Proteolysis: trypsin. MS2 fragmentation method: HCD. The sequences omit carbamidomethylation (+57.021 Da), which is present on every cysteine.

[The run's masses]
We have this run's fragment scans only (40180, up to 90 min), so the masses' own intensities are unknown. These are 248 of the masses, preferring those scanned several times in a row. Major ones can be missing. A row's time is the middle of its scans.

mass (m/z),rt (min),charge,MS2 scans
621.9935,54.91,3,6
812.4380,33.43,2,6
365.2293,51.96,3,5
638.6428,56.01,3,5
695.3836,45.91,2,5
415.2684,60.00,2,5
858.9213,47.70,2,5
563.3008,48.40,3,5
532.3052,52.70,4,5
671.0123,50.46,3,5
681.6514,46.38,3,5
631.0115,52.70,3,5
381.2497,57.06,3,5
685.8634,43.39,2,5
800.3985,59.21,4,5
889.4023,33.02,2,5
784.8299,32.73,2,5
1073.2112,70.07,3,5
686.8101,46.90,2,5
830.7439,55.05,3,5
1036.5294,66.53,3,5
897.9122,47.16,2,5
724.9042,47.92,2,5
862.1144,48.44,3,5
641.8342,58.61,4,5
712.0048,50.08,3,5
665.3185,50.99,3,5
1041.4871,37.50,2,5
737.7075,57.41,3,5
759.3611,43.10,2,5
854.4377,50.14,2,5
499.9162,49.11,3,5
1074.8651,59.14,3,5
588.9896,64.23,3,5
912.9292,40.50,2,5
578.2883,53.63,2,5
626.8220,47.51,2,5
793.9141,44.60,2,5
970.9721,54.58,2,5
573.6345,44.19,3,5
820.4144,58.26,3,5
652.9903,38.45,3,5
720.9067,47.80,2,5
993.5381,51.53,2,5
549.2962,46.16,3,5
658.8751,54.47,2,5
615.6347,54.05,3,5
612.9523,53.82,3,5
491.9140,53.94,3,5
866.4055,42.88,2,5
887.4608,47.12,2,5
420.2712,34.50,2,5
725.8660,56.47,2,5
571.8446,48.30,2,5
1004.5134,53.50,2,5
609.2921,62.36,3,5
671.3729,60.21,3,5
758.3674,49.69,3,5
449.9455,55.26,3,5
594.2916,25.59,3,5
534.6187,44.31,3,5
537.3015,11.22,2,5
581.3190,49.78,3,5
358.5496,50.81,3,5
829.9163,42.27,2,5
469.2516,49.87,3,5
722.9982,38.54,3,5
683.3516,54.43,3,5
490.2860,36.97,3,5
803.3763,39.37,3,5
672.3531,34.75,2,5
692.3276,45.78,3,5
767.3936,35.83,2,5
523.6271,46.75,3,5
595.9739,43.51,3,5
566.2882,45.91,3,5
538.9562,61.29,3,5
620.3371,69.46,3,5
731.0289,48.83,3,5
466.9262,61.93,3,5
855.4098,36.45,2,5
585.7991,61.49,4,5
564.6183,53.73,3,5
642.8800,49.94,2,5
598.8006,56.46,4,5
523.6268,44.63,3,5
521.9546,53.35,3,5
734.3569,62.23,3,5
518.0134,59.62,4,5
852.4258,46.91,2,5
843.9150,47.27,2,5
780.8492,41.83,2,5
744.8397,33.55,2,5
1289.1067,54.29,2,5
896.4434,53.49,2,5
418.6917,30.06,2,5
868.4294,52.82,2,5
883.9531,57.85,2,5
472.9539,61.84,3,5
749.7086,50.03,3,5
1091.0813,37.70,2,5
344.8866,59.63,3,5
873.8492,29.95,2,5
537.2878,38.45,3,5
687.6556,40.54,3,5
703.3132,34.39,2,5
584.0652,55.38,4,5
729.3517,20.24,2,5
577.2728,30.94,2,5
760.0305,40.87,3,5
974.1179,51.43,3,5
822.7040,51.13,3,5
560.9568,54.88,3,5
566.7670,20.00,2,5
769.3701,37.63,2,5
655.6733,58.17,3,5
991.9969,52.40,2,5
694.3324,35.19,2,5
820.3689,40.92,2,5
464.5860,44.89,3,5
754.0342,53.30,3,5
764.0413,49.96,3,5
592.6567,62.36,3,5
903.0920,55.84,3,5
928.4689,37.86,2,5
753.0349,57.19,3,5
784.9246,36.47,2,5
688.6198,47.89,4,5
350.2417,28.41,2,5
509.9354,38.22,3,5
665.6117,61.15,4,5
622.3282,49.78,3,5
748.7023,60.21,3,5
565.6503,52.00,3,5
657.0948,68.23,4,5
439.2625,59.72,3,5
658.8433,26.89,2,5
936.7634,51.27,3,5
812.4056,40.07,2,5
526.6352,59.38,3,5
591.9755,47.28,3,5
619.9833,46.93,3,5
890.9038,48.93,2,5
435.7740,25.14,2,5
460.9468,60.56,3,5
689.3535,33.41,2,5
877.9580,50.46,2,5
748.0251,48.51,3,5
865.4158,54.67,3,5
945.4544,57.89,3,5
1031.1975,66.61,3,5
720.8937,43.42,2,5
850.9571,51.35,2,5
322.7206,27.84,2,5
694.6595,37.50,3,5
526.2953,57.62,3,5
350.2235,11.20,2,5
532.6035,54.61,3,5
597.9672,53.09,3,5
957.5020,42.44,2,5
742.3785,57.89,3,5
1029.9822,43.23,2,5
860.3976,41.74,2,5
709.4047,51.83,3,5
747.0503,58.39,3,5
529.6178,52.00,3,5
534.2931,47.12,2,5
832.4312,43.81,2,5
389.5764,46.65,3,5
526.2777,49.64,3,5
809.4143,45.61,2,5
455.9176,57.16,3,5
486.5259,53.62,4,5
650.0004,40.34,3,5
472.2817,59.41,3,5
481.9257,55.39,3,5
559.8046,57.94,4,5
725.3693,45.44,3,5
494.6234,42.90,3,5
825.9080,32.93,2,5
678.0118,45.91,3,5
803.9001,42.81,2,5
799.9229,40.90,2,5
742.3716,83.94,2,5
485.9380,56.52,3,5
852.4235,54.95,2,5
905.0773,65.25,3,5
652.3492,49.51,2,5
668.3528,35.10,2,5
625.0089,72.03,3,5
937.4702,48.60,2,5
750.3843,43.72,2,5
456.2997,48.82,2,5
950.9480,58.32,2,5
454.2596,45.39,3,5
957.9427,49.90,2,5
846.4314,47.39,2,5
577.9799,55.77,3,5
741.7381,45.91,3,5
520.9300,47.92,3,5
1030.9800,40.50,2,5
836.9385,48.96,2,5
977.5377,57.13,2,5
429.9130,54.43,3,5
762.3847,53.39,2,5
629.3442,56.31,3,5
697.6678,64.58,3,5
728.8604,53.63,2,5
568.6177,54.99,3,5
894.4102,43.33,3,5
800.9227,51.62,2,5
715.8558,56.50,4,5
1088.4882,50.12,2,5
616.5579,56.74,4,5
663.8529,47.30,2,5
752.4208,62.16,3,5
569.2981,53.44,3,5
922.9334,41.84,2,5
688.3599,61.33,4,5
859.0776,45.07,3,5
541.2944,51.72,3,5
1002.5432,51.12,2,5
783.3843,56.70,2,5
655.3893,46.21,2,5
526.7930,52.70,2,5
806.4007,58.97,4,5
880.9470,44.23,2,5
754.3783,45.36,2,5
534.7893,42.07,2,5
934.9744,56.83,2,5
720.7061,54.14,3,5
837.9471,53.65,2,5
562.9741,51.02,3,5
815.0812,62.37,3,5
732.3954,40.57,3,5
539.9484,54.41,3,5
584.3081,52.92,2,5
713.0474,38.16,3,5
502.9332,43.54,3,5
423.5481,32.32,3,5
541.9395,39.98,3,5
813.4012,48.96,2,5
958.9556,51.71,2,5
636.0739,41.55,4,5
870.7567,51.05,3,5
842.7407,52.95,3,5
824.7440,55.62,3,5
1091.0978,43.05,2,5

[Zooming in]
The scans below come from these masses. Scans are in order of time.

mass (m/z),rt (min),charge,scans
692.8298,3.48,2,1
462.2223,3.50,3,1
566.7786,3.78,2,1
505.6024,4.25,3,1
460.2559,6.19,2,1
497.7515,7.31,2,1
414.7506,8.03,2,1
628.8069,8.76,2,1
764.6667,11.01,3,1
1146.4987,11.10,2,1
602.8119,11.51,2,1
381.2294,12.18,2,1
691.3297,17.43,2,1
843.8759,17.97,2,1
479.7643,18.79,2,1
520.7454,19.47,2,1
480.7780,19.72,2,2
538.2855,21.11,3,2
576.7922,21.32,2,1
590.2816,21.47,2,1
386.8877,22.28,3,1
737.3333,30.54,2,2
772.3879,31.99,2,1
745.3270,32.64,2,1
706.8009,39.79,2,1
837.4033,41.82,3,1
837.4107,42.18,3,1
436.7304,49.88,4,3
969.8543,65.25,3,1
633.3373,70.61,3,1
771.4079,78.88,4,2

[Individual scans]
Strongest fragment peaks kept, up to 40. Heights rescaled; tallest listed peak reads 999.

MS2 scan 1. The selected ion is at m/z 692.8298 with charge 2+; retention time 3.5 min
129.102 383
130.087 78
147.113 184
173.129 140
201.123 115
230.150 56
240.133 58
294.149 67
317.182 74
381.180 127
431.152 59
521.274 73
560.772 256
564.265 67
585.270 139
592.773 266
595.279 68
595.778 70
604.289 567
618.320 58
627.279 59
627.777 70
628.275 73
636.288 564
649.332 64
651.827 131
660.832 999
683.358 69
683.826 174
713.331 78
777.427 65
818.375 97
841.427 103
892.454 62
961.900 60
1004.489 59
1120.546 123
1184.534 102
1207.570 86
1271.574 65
Peptide: ISGGNDKQGFSM[+15.9949]K
Confidence: very high
Fragment annotation: 129.102 -> y1-H2O, 130.087 -> y1-NH3, 147.113 -> y1, 173.129 -> a2, 201.123 -> b2, 230.150 -> a3, 240.133 -> b3-H2O, 294.149 -> y2, 317.182 -> y3-CH4SO, 381.180 -> y3, 521.274 -> y5-CH4SO, 560.772 -> y11-CH4SO^2, 564.265 -> y10^2, 585.270 -> y5, 592.773 -> y11^2, 604.289 -> y12-CH4SO^2, 627.279 -> y12-H2O^2, 627.777 -> y12-NH3^2, 628.275 -> y12-NH3^2+i, 636.288 -> y12^2, 649.332 -> y6-CH4SO, 660.832 -> prec-CH4SO^2, 683.826 -> prec-H2O^2, 713.331 -> y6, 777.427 -> y7-CH4SO, 841.427 -> y7, 892.454 -> y8-CH4SO, 1004.489 -> b10, 1120.546 -> y11-CH4SO, 1184.534 -> y11, 1207.570 -> y12-CH4SO, 1271.574 -> y12

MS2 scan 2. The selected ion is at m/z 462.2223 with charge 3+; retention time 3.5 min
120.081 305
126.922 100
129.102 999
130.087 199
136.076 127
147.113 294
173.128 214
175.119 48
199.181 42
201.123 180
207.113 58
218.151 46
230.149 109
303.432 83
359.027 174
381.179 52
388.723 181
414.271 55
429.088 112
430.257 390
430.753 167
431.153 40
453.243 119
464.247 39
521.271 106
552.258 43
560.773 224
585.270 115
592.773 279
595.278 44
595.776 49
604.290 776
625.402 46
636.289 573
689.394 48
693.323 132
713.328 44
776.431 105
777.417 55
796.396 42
The same neutral mass as scan 1, at another charge and at about the same time. Recurring here: scan 1's b2, y1, y3, y5, y6, y11^2 and y12^2.
Peptide: ISGGNDKQGFSM[+15.9949]K
Confidence: very high
Fragment annotation: 120.081 -> F immonium, 129.102 -> y1-H2O, 130.087 -> y1-NH3, 147.113 -> y1, 173.128 -> a2, 201.123 -> b2, 230.149 -> a3, 381.179 -> y3, 464.247 -> y4-CH4SO, 521.271 -> y5-CH4SO, 560.773 -> y11-CH4SO^2, 585.270 -> y5, 592.773 -> y11^2, 604.290 -> y12-CH4SO^2, 636.289 -> y12^2, 713.328 -> y6

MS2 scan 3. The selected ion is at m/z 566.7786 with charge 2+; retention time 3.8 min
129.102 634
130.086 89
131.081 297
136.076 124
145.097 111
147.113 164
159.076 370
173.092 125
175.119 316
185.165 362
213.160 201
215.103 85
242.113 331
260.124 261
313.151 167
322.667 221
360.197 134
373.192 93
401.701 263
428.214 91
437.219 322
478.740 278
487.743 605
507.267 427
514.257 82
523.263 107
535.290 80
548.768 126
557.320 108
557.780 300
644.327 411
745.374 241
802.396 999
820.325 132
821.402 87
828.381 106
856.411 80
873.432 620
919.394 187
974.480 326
Peptide: SATAGTHFNAR
Confidence: very high
Fragment annotation: 131.081 -> a2, 145.097 -> internal-AT-CO, 159.076 -> b2, 173.092 -> internal-AT, 175.119 -> y1, 242.113 -> b3-H2O, 260.124 -> b3, 313.151 -> b4-H2O, 322.667 -> y5^2, 360.197 -> y3, 373.192 -> y6^2, 401.701 -> y7^2, 428.214 -> y8-H2O^2, 437.219 -> y8^2, 478.740 -> y9-H2O^2, 487.743 -> y9^2, 507.267 -> y4, 514.257 -> y10-H2O^2, 523.263 -> y10^2, 644.327 -> y5, 745.374 -> y6, 802.396 -> y7, 856.411 -> y8-NH3, 873.432 -> y8, 974.480 -> y9

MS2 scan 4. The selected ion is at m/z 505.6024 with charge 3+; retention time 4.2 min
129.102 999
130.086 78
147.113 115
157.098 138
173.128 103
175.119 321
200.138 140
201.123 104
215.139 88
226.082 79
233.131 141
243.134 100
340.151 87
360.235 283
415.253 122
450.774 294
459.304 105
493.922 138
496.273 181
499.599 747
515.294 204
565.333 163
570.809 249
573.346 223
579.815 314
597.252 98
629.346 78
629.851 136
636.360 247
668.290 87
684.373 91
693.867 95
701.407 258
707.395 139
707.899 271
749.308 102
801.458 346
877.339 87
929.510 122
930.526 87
Peptide: QDLEEAKQNVGKR
Confidence: very high
Fragment annotation: 129.102 -> internal-VG-CO, 157.098 -> internal-VG, 175.119 -> y1, 200.138 -> internal-AK, 215.139 -> internal-LE-CO, 226.082 -> b2-H2O, 243.134 -> internal-LE, 340.151 -> b3-NH3, 360.235 -> y3, 415.253 -> y7^2, 450.774 -> y8^2, 459.304 -> y4, 499.599 -> prec-H2O^3, 515.294 -> y9^2, 570.809 -> y10-H2O^2, 573.346 -> y5, 579.815 -> y10^2, 597.252 -> b5-H2O, 636.360 -> y11^2, 668.290 -> b6-H2O, 684.373 -> y6-NH3, 693.867 -> y12^2, 701.407 -> y6

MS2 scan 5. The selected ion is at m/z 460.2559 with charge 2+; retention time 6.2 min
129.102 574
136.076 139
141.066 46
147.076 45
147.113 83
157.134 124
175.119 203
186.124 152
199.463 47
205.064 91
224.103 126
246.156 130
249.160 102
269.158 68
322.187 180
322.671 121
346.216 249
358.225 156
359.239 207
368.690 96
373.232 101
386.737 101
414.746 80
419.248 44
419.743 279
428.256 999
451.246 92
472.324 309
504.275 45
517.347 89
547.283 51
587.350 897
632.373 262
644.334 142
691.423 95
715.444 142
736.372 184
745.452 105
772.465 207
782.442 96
Peptide: M[+15.9949]GKDLIAR
Confidence: very high
Fragment annotation: 141.066 -> b2-CH4SO, 175.119 -> y1, 205.064 -> b2, 246.156 -> y2, 269.158 -> b3-CH4SO, 358.225 -> y6^2, 359.239 -> y3, 386.737 -> y7^2, 428.256 -> prec-CH4SO^2, 451.246 -> prec-H2O^2, 472.324 -> y4, 587.350 -> y5, 715.444 -> y6, 772.465 -> y7

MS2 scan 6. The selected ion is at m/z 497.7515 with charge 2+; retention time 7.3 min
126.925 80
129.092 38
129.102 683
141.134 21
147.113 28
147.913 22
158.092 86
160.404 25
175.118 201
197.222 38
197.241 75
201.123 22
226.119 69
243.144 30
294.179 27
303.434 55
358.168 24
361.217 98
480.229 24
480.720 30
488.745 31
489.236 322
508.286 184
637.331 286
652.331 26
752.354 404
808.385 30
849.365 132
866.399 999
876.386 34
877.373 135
Peptide: KNDEFSVR
Confidence: very high
Fragment annotation: 158.092 -> y1-NH3, 175.118 -> y1, 226.119 -> b2-NH3, 243.144 -> b2, 358.168 -> b3, 361.217 -> y3, 488.745 -> prec-H2O^2, 489.236 -> prec-NH3^2, 508.286 -> y4, 637.331 -> y5, 752.354 -> y6, 849.365 -> y7-NH3, 866.399 -> y7

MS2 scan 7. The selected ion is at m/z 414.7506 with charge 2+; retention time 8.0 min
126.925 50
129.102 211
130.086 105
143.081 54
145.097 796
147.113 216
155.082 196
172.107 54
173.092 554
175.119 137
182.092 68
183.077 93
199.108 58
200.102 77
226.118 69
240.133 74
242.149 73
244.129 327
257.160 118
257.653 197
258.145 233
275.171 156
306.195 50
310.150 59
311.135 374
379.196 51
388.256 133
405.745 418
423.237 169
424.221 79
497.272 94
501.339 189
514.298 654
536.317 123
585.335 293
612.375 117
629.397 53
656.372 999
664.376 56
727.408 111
Peptide: QAQLIQK
Confidence: very high
Fragment annotation: 129.102 -> y1-H2O, 130.086 -> y1-NH3, 147.113 -> y1, 172.107 -> a2, 182.092 -> b2-H2O, 183.077 -> b2-NH3, 200.102 -> b2, 257.160 -> y2-H2O, 258.145 -> y2-NH3, 275.171 -> y2, 310.150 -> b3-H2O, 311.135 -> b3-NH3, 388.256 -> y3, 405.745 -> prec-H2O^2, 423.237 -> b4-H2O, 424.221 -> b4-NH3, 501.339 -> y4, 536.317 -> b5-H2O, 612.375 -> y5-NH3, 629.397 -> y5, 664.376 -> b6-H2O

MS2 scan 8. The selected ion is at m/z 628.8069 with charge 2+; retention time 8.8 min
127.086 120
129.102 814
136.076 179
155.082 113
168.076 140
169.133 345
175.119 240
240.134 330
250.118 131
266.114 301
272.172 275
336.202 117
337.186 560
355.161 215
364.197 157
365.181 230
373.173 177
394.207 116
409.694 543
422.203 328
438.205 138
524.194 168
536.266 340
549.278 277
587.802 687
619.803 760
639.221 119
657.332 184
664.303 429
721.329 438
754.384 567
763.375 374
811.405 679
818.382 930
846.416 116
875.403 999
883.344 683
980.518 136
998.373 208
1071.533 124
Peptide: QGPVGPP[+15.9949]GATGM[+15.9949]R
Confidence: very low
Fragment annotation: 127.086 -> internal-GP-CO, 155.082 -> internal-GP, 168.076 -> b2-H2O, 175.119 -> y1, 266.114 -> b3-NH3, 364.197 -> b4-H2O, 365.181 -> b4-NH3, 409.694 -> y8^2, 422.203 -> b5-NH3, 438.205 -> y9^2, 536.266 -> y11^2, 619.803 -> prec-H2O^2, 657.332 -> y7-CH4SO, 721.329 -> y7, 754.384 -> y8-CH4SO, 811.405 -> y9-CH4SO, 818.382 -> y8, 875.403 -> y9, 1071.533 -> y11

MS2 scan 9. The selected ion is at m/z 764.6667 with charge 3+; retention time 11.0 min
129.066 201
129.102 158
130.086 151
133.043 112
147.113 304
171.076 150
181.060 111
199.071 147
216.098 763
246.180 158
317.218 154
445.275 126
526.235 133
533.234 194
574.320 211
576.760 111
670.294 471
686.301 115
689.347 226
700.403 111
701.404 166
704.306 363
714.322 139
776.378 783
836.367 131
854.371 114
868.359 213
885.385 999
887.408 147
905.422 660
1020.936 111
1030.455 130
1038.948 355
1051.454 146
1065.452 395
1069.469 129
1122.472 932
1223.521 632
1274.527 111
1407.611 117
Peptide: TNPTHYGNPSTGCESDEQAVK
Confidence: very high
Fragment annotation: 129.102 -> y1-H2O, 130.086 -> y1-NH3, 133.043 -> C(cam) immonium, 147.113 -> y1, 199.071 -> b2-NH3, 216.098 -> b2, 246.180 -> y2, 317.218 -> y3, 445.275 -> y4, 526.235 -> b10-H2O^2, 533.234 -> y9^2, 574.320 -> y5, 576.760 -> b11-H2O^2, 670.294 -> internal-PTHYGN, 689.347 -> y6, 704.306 -> y13^2, 714.322 -> b6, 776.378 -> y7, 868.359 -> b8-NH3, 885.385 -> b8, 887.408 -> y8-H2O, 905.422 -> y8, 1038.948 -> y19^2, 1051.454 -> b10-H2O, 1065.452 -> y9, 1069.469 -> b10, 1122.472 -> y10, 1223.521 -> y11, 1407.611 -> y13

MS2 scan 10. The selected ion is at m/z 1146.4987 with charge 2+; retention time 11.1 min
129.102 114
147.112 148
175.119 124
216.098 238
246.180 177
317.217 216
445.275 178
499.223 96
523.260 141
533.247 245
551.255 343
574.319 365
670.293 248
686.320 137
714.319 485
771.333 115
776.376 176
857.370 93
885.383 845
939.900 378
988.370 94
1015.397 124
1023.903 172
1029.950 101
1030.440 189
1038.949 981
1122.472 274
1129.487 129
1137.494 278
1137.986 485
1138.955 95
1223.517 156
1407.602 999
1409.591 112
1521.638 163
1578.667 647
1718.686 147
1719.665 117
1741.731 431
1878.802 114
Same neutral mass as scan 9, in a different charge state and at about the same time. Recurring here: scan 9's y3, y4, y5, y7, y10, y11, y13 and y19^2.
Peptide: TNPTHYGNPSTGCESDEQAVK
Confidence: very high
Fragment annotation: 129.102 -> y1-H2O, 147.112 -> y1, 216.098 -> b2, 246.180 -> y2, 317.217 -> y3, 445.275 -> y4, 523.260 -> a5, 533.247 -> b5-H2O, 551.255 -> b5, 574.319 -> y5, 670.293 -> internal-PTHYGN, 686.320 -> a6, 714.319 -> b6, 771.333 -> b7, 776.376 -> y7, 885.383 -> b8, 939.900 -> y17^2, 1015.397 -> b19-NH3^2, 1023.903 -> b19^2, 1029.950 -> y19-H2O^2, 1030.440 -> y19-NH3^2, 1038.949 -> y19^2, 1122.472 -> y10, 1137.494 -> prec-H2O^2, 1137.986 -> prec-NH3^2, 1223.517 -> y11, 1407.602 -> y13, 1521.638 -> y14, 1578.667 -> y15, 1741.731 -> y16, 1878.802 -> y17

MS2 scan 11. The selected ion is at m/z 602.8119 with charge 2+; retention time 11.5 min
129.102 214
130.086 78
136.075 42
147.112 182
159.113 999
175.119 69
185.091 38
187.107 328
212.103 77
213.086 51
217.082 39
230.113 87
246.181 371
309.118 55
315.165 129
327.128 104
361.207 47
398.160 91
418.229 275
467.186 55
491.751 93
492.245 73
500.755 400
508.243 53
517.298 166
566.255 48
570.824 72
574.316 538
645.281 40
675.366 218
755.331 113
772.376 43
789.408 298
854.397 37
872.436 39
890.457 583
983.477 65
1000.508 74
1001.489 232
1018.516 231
Peptide: SVQTNASVGDVK
Confidence: very high
Fragment annotation: 129.102 -> y1-H2O, 130.086 -> y1-NH3, 147.112 -> y1, 159.113 -> a2, 187.107 -> b2, 212.103 -> internal-QT-H2O, 230.113 -> internal-QT, 246.181 -> y2, 315.165 -> b3, 361.207 -> y3, 418.229 -> y4, 500.755 -> y10-H2O^2, 517.298 -> y5, 675.366 -> y7, 772.376 -> y8-NH3, 789.408 -> y8, 890.457 -> y9, 1000.508 -> y10-H2O, 1001.489 -> y10-NH3, 1018.516 -> y10

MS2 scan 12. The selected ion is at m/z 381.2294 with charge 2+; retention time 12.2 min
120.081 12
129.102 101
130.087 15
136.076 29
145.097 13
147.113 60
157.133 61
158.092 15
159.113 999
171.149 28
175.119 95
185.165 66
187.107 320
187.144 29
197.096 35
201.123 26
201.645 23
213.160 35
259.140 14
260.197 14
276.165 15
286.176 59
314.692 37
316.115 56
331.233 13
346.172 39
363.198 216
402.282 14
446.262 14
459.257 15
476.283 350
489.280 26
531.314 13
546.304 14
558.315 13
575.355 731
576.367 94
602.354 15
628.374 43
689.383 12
Peptide: SVVLSTR
Confidence: high
Fragment annotation: 158.092 -> y1-NH3, 159.113 -> a2, 175.119 -> y1, 185.165 -> internal-VL-CO, 187.107 -> b2, 201.123 -> internal-LS, 213.160 -> internal-VL, 259.140 -> y2-NH3, 276.165 -> y2, 286.176 -> b3, 346.172 -> y3-NH3, 363.198 -> y3, 459.257 -> y4-NH3, 476.283 -> y4, 575.355 -> y5

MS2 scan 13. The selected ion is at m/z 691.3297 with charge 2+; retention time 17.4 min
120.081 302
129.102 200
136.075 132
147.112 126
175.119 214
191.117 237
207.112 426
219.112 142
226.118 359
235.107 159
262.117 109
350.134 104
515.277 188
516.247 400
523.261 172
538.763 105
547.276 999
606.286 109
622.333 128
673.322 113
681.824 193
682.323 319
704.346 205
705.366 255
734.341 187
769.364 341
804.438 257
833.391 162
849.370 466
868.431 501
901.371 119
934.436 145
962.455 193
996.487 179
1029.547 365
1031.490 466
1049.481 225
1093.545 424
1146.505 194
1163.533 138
Peptide: SSNPQVM[+15.9949]VNAYR
Confidence: very high
Fragment annotation: 136.075 -> Y immonium, 175.119 -> y1, 515.277 -> y9-CH4SO^2, 523.261 -> y4, 538.763 -> y9-NH3^2, 547.276 -> y9^2, 622.333 -> y5, 682.323 -> prec-H2O^2, 705.366 -> y6-CH4SO, 769.364 -> y6, 804.438 -> y7-CH4SO, 868.431 -> y7, 996.487 -> y8, 1029.547 -> y9-CH4SO, 1093.545 -> y9

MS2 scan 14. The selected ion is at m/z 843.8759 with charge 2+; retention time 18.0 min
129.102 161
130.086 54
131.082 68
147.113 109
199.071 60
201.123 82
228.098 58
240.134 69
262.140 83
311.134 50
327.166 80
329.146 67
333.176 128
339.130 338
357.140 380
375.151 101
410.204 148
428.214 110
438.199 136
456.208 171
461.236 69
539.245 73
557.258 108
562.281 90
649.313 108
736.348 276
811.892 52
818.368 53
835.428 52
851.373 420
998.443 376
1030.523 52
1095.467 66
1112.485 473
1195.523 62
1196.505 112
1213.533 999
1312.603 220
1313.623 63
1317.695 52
Peptide: ESGTVTNFDSSTQADK
Confidence: very high
Fragment annotation: 129.102 -> y1-H2O, 130.086 -> y1-NH3, 147.113 -> y1, 199.071 -> b2-H2O, 201.123 -> internal-TV, 262.140 -> y2, 333.176 -> y3, 357.140 -> b4-H2O, 375.151 -> b4, 456.208 -> b5-H2O, 461.236 -> y4, 557.258 -> b6-H2O, 562.281 -> y5, 649.313 -> y6, 736.348 -> y7, 818.368 -> b8-H2O, 851.373 -> y8, 998.443 -> y9, 1095.467 -> y10-NH3, 1112.485 -> y10, 1195.523 -> y11-H2O, 1196.505 -> y11-NH3, 1213.533 -> y11, 1312.603 -> y12

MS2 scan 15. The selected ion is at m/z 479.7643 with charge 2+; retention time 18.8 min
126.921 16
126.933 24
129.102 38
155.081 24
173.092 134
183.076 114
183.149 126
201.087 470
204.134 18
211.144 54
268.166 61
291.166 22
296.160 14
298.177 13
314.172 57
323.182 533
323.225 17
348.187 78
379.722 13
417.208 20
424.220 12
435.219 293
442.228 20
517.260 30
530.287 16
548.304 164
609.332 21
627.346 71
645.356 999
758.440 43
Peptide: EAIPLSGSGK
Confidence: very high
Fragment annotation: 129.102 -> y1-H2O, 173.092 -> a2, 183.076 -> b2-H2O, 183.149 -> internal-IP-CO, 201.087 -> b2, 204.134 -> y2, 211.144 -> internal-IP, 291.166 -> y3, 296.160 -> b3-H2O, 298.177 -> internal-PLS, 314.172 -> b3, 323.182 -> y7^2, 348.187 -> y4, 379.722 -> y8^2, 417.208 -> y5-H2O, 435.219 -> y5, 442.228 -> internal-PLSGS, 548.304 -> y6, 627.346 -> y7-H2O, 645.356 -> y7, 758.440 -> y8

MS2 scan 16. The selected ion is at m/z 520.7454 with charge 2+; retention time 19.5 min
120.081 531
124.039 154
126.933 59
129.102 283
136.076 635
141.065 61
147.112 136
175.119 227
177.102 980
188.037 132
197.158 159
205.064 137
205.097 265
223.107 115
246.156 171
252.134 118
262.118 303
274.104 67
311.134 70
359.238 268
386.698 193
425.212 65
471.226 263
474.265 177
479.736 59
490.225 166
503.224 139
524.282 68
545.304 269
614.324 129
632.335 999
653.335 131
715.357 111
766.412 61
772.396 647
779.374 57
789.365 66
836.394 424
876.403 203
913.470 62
Peptide: GFGM[+15.9949]SADLAR
Confidence: very high
Fragment annotation: 120.081 -> F immonium, 175.119 -> y1, 177.102 -> a2, 205.064 -> internal-GM[+15.9949], 205.097 -> b2, 246.156 -> y2, 262.118 -> b3, 274.104 -> internal-SAD, 359.238 -> y3, 474.265 -> y4, 503.224 -> b6-CH4SO, 545.304 -> y5, 614.324 -> y6-H2O, 632.335 -> y6, 772.396 -> y8-CH4SO, 779.374 -> y7, 836.394 -> y8

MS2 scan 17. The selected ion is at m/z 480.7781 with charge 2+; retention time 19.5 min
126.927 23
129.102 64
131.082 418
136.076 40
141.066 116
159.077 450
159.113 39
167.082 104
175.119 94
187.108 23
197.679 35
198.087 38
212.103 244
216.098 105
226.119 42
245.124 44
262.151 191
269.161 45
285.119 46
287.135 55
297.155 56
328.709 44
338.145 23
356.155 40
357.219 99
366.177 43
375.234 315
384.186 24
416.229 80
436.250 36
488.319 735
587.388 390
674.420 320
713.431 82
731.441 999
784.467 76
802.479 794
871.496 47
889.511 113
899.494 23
Peptide: ASAGSVLISR
Confidence: very high
Fragment annotation: 131.082 -> a2, 141.066 -> b2-H2O, 159.077 -> b2, 159.113 -> internal-SV-CO, 175.119 -> y1, 187.108 -> internal-SV, 198.087 -> internal-SAG-H2O, 212.103 -> b3-H2O, 216.098 -> internal-SAG, 245.124 -> y2-NH3, 262.151 -> y2, 287.135 -> b4, 328.709 -> y6-H2O^2, 356.155 -> b5-H2O, 375.234 -> y3, 436.250 -> y9-H2O^2, 488.319 -> y4, 587.388 -> y5, 674.420 -> y6, 713.431 -> y7-H2O, 731.441 -> y7, 784.467 -> y8-H2O, 802.479 -> y8, 871.496 -> y9-H2O, 889.511 -> y9

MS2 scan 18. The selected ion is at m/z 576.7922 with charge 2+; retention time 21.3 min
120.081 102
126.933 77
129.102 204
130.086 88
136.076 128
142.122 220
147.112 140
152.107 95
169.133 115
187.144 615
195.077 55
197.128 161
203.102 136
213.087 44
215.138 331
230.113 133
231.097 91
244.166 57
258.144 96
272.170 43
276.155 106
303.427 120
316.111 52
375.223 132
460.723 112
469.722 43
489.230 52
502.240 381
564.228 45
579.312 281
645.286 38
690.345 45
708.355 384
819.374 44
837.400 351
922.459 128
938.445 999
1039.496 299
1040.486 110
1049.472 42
Peptide: LTTEEGFVEK
Confidence: very high
Fragment annotation: 120.081 -> F immonium, 129.102 -> y1-H2O, 130.086 -> y1-NH3, 147.112 -> y1, 187.144 -> a2, 197.128 -> b2-H2O, 203.102 -> internal-TT, 213.087 -> internal-TE-H2O, 215.138 -> b2, 231.097 -> internal-TE, 258.144 -> y2-H2O, 276.155 -> y2, 316.111 -> internal-EEG, 375.223 -> y3, 460.723 -> y8-H2O^2, 469.722 -> y8^2, 579.312 -> y5, 690.345 -> y6-H2O, 708.355 -> y6, 837.400 -> y7, 938.445 -> y8, 1039.496 -> y9

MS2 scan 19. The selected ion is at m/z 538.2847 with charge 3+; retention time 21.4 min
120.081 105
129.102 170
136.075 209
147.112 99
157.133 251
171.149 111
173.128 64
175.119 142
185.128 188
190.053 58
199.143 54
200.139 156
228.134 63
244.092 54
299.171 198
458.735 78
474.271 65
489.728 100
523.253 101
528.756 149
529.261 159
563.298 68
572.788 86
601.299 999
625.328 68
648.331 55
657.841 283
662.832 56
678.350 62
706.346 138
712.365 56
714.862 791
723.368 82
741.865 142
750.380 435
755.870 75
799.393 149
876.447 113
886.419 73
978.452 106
Peptide: LANIGVENVEENRR
Confidence: very high
Fragment annotation: 157.133 -> a2, 175.119 -> y1, 185.128 -> b2, 200.139 -> internal-NI-CO, 228.134 -> internal-NI, 244.092 -> internal-EN, 299.171 -> b3, 458.735 -> y7^2, 523.253 -> y8^2, 572.788 -> y9^2, 601.299 -> y10^2, 657.841 -> y11^2, 706.346 -> y12-NH3^2, 714.862 -> y12^2, 741.865 -> y13-NH3^2, 750.380 -> y13^2

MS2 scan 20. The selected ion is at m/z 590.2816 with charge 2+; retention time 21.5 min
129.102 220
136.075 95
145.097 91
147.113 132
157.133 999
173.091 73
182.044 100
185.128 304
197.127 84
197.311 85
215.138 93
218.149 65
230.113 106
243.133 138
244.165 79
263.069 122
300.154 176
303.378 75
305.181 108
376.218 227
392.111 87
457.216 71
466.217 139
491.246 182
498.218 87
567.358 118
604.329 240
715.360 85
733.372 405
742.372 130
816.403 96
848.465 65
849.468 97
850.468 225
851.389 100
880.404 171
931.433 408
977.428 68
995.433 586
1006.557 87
Peptide: AIDLM[+15.9949]DEASAK
Confidence: high
Fragment annotation: 129.102 -> y1-H2O, 147.113 -> y1, 157.133 -> a2, 185.128 -> b2, 218.149 -> y2, 230.113 -> internal-ASA, 263.069 -> internal-M[+15.9949]D, 300.154 -> b3, 305.181 -> y3, 376.218 -> y4, 392.111 -> internal-M[+15.9949]DE, 466.217 -> y9-CH4SO^2, 498.218 -> y9^2, 816.403 -> y8-CH4SO, 880.404 -> y8, 931.433 -> y9-CH4SO, 977.428 -> y9-H2O, 995.433 -> y9

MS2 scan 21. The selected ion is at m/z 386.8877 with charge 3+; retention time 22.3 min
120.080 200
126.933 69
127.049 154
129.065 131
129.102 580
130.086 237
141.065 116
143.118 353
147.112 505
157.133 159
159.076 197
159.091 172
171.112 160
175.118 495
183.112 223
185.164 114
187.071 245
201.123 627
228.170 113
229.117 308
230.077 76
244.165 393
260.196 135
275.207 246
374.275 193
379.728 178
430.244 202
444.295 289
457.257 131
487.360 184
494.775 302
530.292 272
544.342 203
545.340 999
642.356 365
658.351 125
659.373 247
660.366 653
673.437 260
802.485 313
Peptide: VAGEEWLVKK
Confidence: very high
Fragment annotation: 129.102 -> y1-H2O, 130.086 -> y1-NH3, 143.118 -> a2, 147.112 -> y1, 159.091 -> W immonium, 171.112 -> b2, 275.207 -> y2, 374.275 -> y3, 457.257 -> y7-H2O^2, 487.360 -> y4, 494.775 -> y8^2, 530.292 -> y9^2, 673.437 -> y5, 802.485 -> y6

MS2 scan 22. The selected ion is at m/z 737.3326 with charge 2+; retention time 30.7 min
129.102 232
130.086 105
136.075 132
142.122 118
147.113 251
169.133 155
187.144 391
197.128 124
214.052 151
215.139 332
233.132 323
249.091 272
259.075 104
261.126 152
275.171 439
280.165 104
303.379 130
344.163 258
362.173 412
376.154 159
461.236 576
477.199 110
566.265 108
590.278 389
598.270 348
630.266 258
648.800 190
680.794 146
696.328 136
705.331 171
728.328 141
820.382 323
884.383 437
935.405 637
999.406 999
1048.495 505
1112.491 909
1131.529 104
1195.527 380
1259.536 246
Peptide: LTM[+15.9949]LDM[+15.9949]FEGEGAK
Confidence: very high
Fragment annotation: 129.102 -> y1-H2O, 130.086 -> y1-NH3, 147.113 -> y1, 187.144 -> a2, 197.128 -> b2-H2O, 215.139 -> b2, 233.132 -> internal-M[+15.9949]L-CO, 249.091 -> internal-TM[+15.9949], 261.126 -> internal-M[+15.9949]L, 275.171 -> y3, 344.163 -> b3-H2O, 362.173 -> b3, 376.154 -> internal-M[+15.9949]LD, 461.236 -> y5, 477.199 -> internal-TM[+15.9949]LD, 590.278 -> b5, 598.270 -> y11-CH4SO^2, 630.266 -> y11^2, 680.794 -> y12^2, 705.331 -> prec-CH4SO^2, 728.328 -> prec-H2O^2, 820.382 -> y8-CH4SO, 884.383 -> b7, 935.405 -> y9-CH4SO, 999.406 -> y9, 1048.495 -> y10-CH4SO, 1112.491 -> y10, 1195.527 -> y11-CH4SO, 1259.536 -> y11

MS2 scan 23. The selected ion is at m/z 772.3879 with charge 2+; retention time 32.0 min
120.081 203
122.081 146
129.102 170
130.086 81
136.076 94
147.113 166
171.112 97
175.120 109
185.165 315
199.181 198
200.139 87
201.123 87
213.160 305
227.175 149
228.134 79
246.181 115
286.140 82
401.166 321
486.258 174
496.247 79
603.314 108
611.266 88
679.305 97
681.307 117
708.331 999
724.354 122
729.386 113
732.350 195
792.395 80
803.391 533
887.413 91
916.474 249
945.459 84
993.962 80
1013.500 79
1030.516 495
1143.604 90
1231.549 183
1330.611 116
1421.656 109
Peptide: LGDDINLAEQNDVK
Confidence: high
Fragment annotation: 129.102 -> y1-H2O, 130.086 -> y1-NH3, 147.113 -> y1, 171.112 -> b2, 200.139 -> internal-IN-CO, 228.134 -> internal-IN, 246.181 -> y2, 286.140 -> b3, 401.166 -> b4, 603.314 -> y5, 611.266 -> b6-NH3, 724.354 -> b7-NH3, 732.350 -> y6, 803.391 -> y7, 916.474 -> y8, 1030.516 -> y9, 1143.604 -> y10

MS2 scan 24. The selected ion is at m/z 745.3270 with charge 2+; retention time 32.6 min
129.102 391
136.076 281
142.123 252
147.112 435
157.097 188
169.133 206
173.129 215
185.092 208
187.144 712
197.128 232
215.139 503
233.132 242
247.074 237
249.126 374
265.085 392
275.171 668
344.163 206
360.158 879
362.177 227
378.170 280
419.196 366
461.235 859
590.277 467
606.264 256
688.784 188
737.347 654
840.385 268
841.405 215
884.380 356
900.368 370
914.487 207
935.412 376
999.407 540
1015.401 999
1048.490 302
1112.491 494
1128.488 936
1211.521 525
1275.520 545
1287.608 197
Against scan 22, this peptide measures about 15.99 Da heavier. The peaks in common include scan 22's b2, b3, b5, y1, y3 and y5. Moved by the same mass, divided by the ion's charge: scan 22's y9 to 1015.401, y10 to 1128.488, y11 to 1275.520, y12^2 to 688.784.
Peptide: LTM[+15.9949]LDM[+31.9898]FEGEGAK
Confidence: high
Fragment annotation: 129.102 -> y1-H2O, 147.112 -> y1, 187.144 -> a2, 197.128 -> b2-H2O, 215.139 -> b2, 275.171 -> y3, 344.163 -> b3-H2O, 362.177 -> b3, 461.235 -> y5, 590.277 -> b5, 688.784 -> y12^2, 737.347 -> y7, 1015.401 -> y9, 1128.488 -> y10, 1211.521 -> y11-CH4SO, 1275.520 -> y11

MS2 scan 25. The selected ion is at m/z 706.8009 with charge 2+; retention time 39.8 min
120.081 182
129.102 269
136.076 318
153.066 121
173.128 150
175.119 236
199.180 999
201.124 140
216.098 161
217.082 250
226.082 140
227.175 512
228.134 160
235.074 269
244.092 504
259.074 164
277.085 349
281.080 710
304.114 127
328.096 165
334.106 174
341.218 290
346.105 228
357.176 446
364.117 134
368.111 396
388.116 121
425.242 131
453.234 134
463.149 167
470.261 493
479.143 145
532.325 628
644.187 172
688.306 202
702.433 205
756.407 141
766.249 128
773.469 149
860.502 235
Peptide: LLNEIDAM[+15.9949]ESM[+15.9949]D
Confidence: very high
Fragment annotation: 199.180 -> a2, 217.082 -> y2-CH4SO, 227.175 -> b2, 281.080 -> y2, 304.114 -> y3-CH4SO, 334.106 -> internal-DAM[+15.9949], 341.218 -> b3, 346.105 -> internal-M[+15.9949]ES-H2O, 357.176 -> internal-LNE, 364.117 -> internal-M[+15.9949]ES, 368.111 -> y3, 453.234 -> b4-NH3, 463.149 -> internal-DAM[+15.9949]E, 470.261 -> b4, 479.143 -> y4-H2O, 644.187 -> y5
Probable second peptide in the scan: EM[+15.9949]EM[+15.9949]SAAVPFLR/2 at m/z 706.83, with 175.119 -> y1, 277.085 -> b2, 532.325 -> y4, 702.433 -> y6, 773.469 -> y7, 860.502 -> y8

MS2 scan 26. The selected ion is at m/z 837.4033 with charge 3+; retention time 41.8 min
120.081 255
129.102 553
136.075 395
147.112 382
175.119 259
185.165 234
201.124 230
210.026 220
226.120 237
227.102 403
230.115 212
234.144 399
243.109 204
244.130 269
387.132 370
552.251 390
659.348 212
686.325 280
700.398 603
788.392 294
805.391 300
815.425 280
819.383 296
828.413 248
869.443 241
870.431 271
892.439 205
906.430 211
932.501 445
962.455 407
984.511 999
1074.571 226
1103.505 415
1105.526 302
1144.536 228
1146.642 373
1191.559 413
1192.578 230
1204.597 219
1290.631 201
Peptide: TPQYDSLTQSVVTQM[+15.9949]DPQLQSK
Confidence: high
Fragment annotation: 129.102 -> y1-H2O, 136.075 -> Y immonium, 147.112 -> y1, 234.144 -> y2, 700.398 -> y6, 815.425 -> y7, 962.455 -> y8, 1103.505 -> b10-H2O, 1191.559 -> y10, 1290.631 -> y11

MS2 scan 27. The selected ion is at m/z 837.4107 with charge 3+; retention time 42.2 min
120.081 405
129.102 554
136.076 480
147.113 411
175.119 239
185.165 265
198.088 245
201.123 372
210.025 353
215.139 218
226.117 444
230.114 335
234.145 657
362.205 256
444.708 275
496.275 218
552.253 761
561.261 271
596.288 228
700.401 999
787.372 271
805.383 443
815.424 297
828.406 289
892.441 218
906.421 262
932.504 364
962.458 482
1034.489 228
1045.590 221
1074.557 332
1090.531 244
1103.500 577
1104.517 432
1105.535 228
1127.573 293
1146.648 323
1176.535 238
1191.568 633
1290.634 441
Same precursor as scan 26 and at about the same time. Shared peaks include that scan's y1, y2, y6, y7, y8, y10 and y11.
Peptide: TPQYDSLTQSVVTQM[+15.9949]DPQLQSK
Confidence: very high
Fragment annotation: 129.102 -> y1-H2O, 136.076 -> Y immonium, 147.113 -> y1, 201.123 -> internal-SL, 215.139 -> internal-LT, 226.117 -> internal-PQ, 230.114 -> internal-TQ, 234.145 -> y2, 362.205 -> y3, 596.288 -> y10^2, 700.401 -> y6, 787.372 -> b7-H2O, 805.383 -> b7, 815.424 -> y7, 906.421 -> b8, 962.458 -> y8, 1034.489 -> b9, 1090.531 -> y9, 1103.500 -> b10-H2O, 1127.573 -> y10-CH4SO, 1191.568 -> y10, 1290.634 -> y11

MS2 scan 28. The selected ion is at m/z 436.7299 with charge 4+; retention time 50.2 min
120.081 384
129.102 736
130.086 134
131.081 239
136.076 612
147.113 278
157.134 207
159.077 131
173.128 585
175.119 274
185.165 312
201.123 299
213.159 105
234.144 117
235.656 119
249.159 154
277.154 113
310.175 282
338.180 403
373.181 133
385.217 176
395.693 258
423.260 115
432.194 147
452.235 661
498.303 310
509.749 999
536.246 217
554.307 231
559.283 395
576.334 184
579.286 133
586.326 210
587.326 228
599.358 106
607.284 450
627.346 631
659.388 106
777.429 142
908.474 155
Peptide: VRELEVDLDNETRR
Confidence: very high
Fragment annotation: 120.081 -> b2-NH3^2, 175.119 -> y1, 338.180 -> y5^2, 385.217 -> b3, 395.693 -> y6^2, 452.235 -> y7^2, 498.303 -> b4, 509.749 -> y8^2, 559.283 -> y9^2, 627.346 -> b5
Probable second peptide in the scan: RESYAIYIYK/3 at m/z 435.90, with 147.113 -> y1, 310.175 -> y2, 373.181 -> b3, 423.260 -> y3, 536.246 -> b4, 586.326 -> y4, 607.284 -> b5

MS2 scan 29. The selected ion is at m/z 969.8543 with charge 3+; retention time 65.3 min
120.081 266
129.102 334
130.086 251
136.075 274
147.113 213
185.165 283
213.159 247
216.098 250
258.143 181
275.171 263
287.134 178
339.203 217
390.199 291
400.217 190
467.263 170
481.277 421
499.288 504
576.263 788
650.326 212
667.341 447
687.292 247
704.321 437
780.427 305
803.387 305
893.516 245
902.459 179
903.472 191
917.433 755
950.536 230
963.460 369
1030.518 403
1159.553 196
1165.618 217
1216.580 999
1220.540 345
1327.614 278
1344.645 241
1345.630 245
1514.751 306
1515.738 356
Peptide: LVNTAPLQQAELLGLQGEINVQGEDQK with an M+2 precursor
Confidence: very high
Fragment annotation: 129.102 -> y1-H2O, 130.086 -> y1-NH3, 147.113 -> y1, 185.165 -> a2, 213.159 -> b2, 216.098 -> internal-NT, 258.143 -> y2-NH3, 275.171 -> y2, 287.134 -> internal-NTA, 339.203 -> internal-PLQ, 390.199 -> y3, 467.263 -> internal-PLQQ, 481.277 -> b5-H2O, 499.288 -> b5, 576.263 -> y5, 667.341 -> internal-PLQQAE, 687.292 -> y6-NH3, 704.321 -> y6, 803.387 -> y7, 917.433 -> y8, 1030.518 -> y9, 1159.553 -> y10, 1165.618 -> b11, 1216.580 -> y11, 1327.614 -> y12-NH3, 1344.645 -> y12, 1514.751 -> y14

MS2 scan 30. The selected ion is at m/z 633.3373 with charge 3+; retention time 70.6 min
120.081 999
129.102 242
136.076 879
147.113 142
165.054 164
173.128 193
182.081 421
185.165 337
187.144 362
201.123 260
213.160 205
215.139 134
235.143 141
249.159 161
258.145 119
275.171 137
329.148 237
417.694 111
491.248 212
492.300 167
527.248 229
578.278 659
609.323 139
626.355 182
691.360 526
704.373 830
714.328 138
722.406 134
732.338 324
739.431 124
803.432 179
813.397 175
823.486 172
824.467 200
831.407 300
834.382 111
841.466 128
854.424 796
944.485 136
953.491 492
Peptide: VTSDLTDVIVYLSSEQK with an M+1 precursor
Confidence: high
Fragment annotation: 129.102 -> y1-H2O, 136.076 -> Y immonium, 147.113 -> y1, 173.128 -> a2, 185.165 -> internal-VI-CO, 187.144 -> internal-LT-CO, 201.123 -> b2, 213.160 -> internal-VI, 215.139 -> internal-LT, 258.145 -> y2-NH3, 275.171 -> y2, 491.248 -> y4, 578.278 -> y5, 691.360 -> y6, 714.328 -> b7-H2O, 732.338 -> b7, 813.397 -> b8-H2O, 831.407 -> b8, 854.424 -> y7, 944.485 -> b9, 953.491 -> y8

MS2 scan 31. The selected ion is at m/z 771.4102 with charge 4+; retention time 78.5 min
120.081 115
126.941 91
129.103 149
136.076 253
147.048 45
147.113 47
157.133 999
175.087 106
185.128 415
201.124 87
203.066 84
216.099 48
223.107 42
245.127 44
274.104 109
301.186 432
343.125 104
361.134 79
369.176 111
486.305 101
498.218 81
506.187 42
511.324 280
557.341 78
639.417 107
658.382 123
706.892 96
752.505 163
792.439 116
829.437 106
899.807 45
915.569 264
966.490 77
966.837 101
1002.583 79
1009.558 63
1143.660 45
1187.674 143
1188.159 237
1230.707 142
Peptide: unidentified

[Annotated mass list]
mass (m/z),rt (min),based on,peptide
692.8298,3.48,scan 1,ISGGNDKQGFSM[+15.9949]K
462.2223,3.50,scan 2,ISGGNDKQGFSM[+15.9949]K
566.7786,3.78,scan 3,SATAGTHFNAR
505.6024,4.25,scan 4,QDLEEAKQNVGKR
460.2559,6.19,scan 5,M[+15.9949]GKDLIAR
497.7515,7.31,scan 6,KNDEFSVR
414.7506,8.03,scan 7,QAQLIQK
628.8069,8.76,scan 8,QGPVGPP[+15.9949]GATGM[+15.9949]R (only a guess)
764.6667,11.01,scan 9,TNPTHYGNPSTGCESDEQAVK
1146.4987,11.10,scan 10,TNPTHYGNPSTGCESDEQAVK
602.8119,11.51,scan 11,SVQTNASVGDVK
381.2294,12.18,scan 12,SVVLSTR
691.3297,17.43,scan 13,SSNPQVM[+15.9949]VNAYR
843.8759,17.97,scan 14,ESGTVTNFDSSTQADK
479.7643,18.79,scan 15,EAIPLSGSGK
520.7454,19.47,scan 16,GFGM[+15.9949]SADLAR
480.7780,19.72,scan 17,ASAGSVLISR
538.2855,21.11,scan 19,LANIGVENVEENRR
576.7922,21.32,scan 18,LTTEEGFVEK
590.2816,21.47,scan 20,AIDLM[+15.9949]DEASAK
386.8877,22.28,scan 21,VAGEEWLVKK
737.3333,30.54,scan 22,LTM[+15.9949]LDM[+15.9949]FEGEGAK
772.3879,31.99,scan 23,LGDDINLAEQNDVK
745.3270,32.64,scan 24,LTM[+15.9949]LDM[+31.9898]FEGEGAK
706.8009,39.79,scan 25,LLNEIDAM[+15.9949]ESM[+15.9949]D
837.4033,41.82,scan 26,TPQYDSLTQSVVTQM[+15.9949]DPQLQSK
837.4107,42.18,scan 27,TPQYDSLTQSVVTQM[+15.9949]DPQLQSK
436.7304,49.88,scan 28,VRELEVDLDNETRR
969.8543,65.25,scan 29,LVNTAPLQQAELLGLQGEINVQGEDQK with an M+2 precursor
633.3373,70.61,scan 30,VTSDLTDVIVYLSSEQK with an M+1 precursor
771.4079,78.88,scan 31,unknown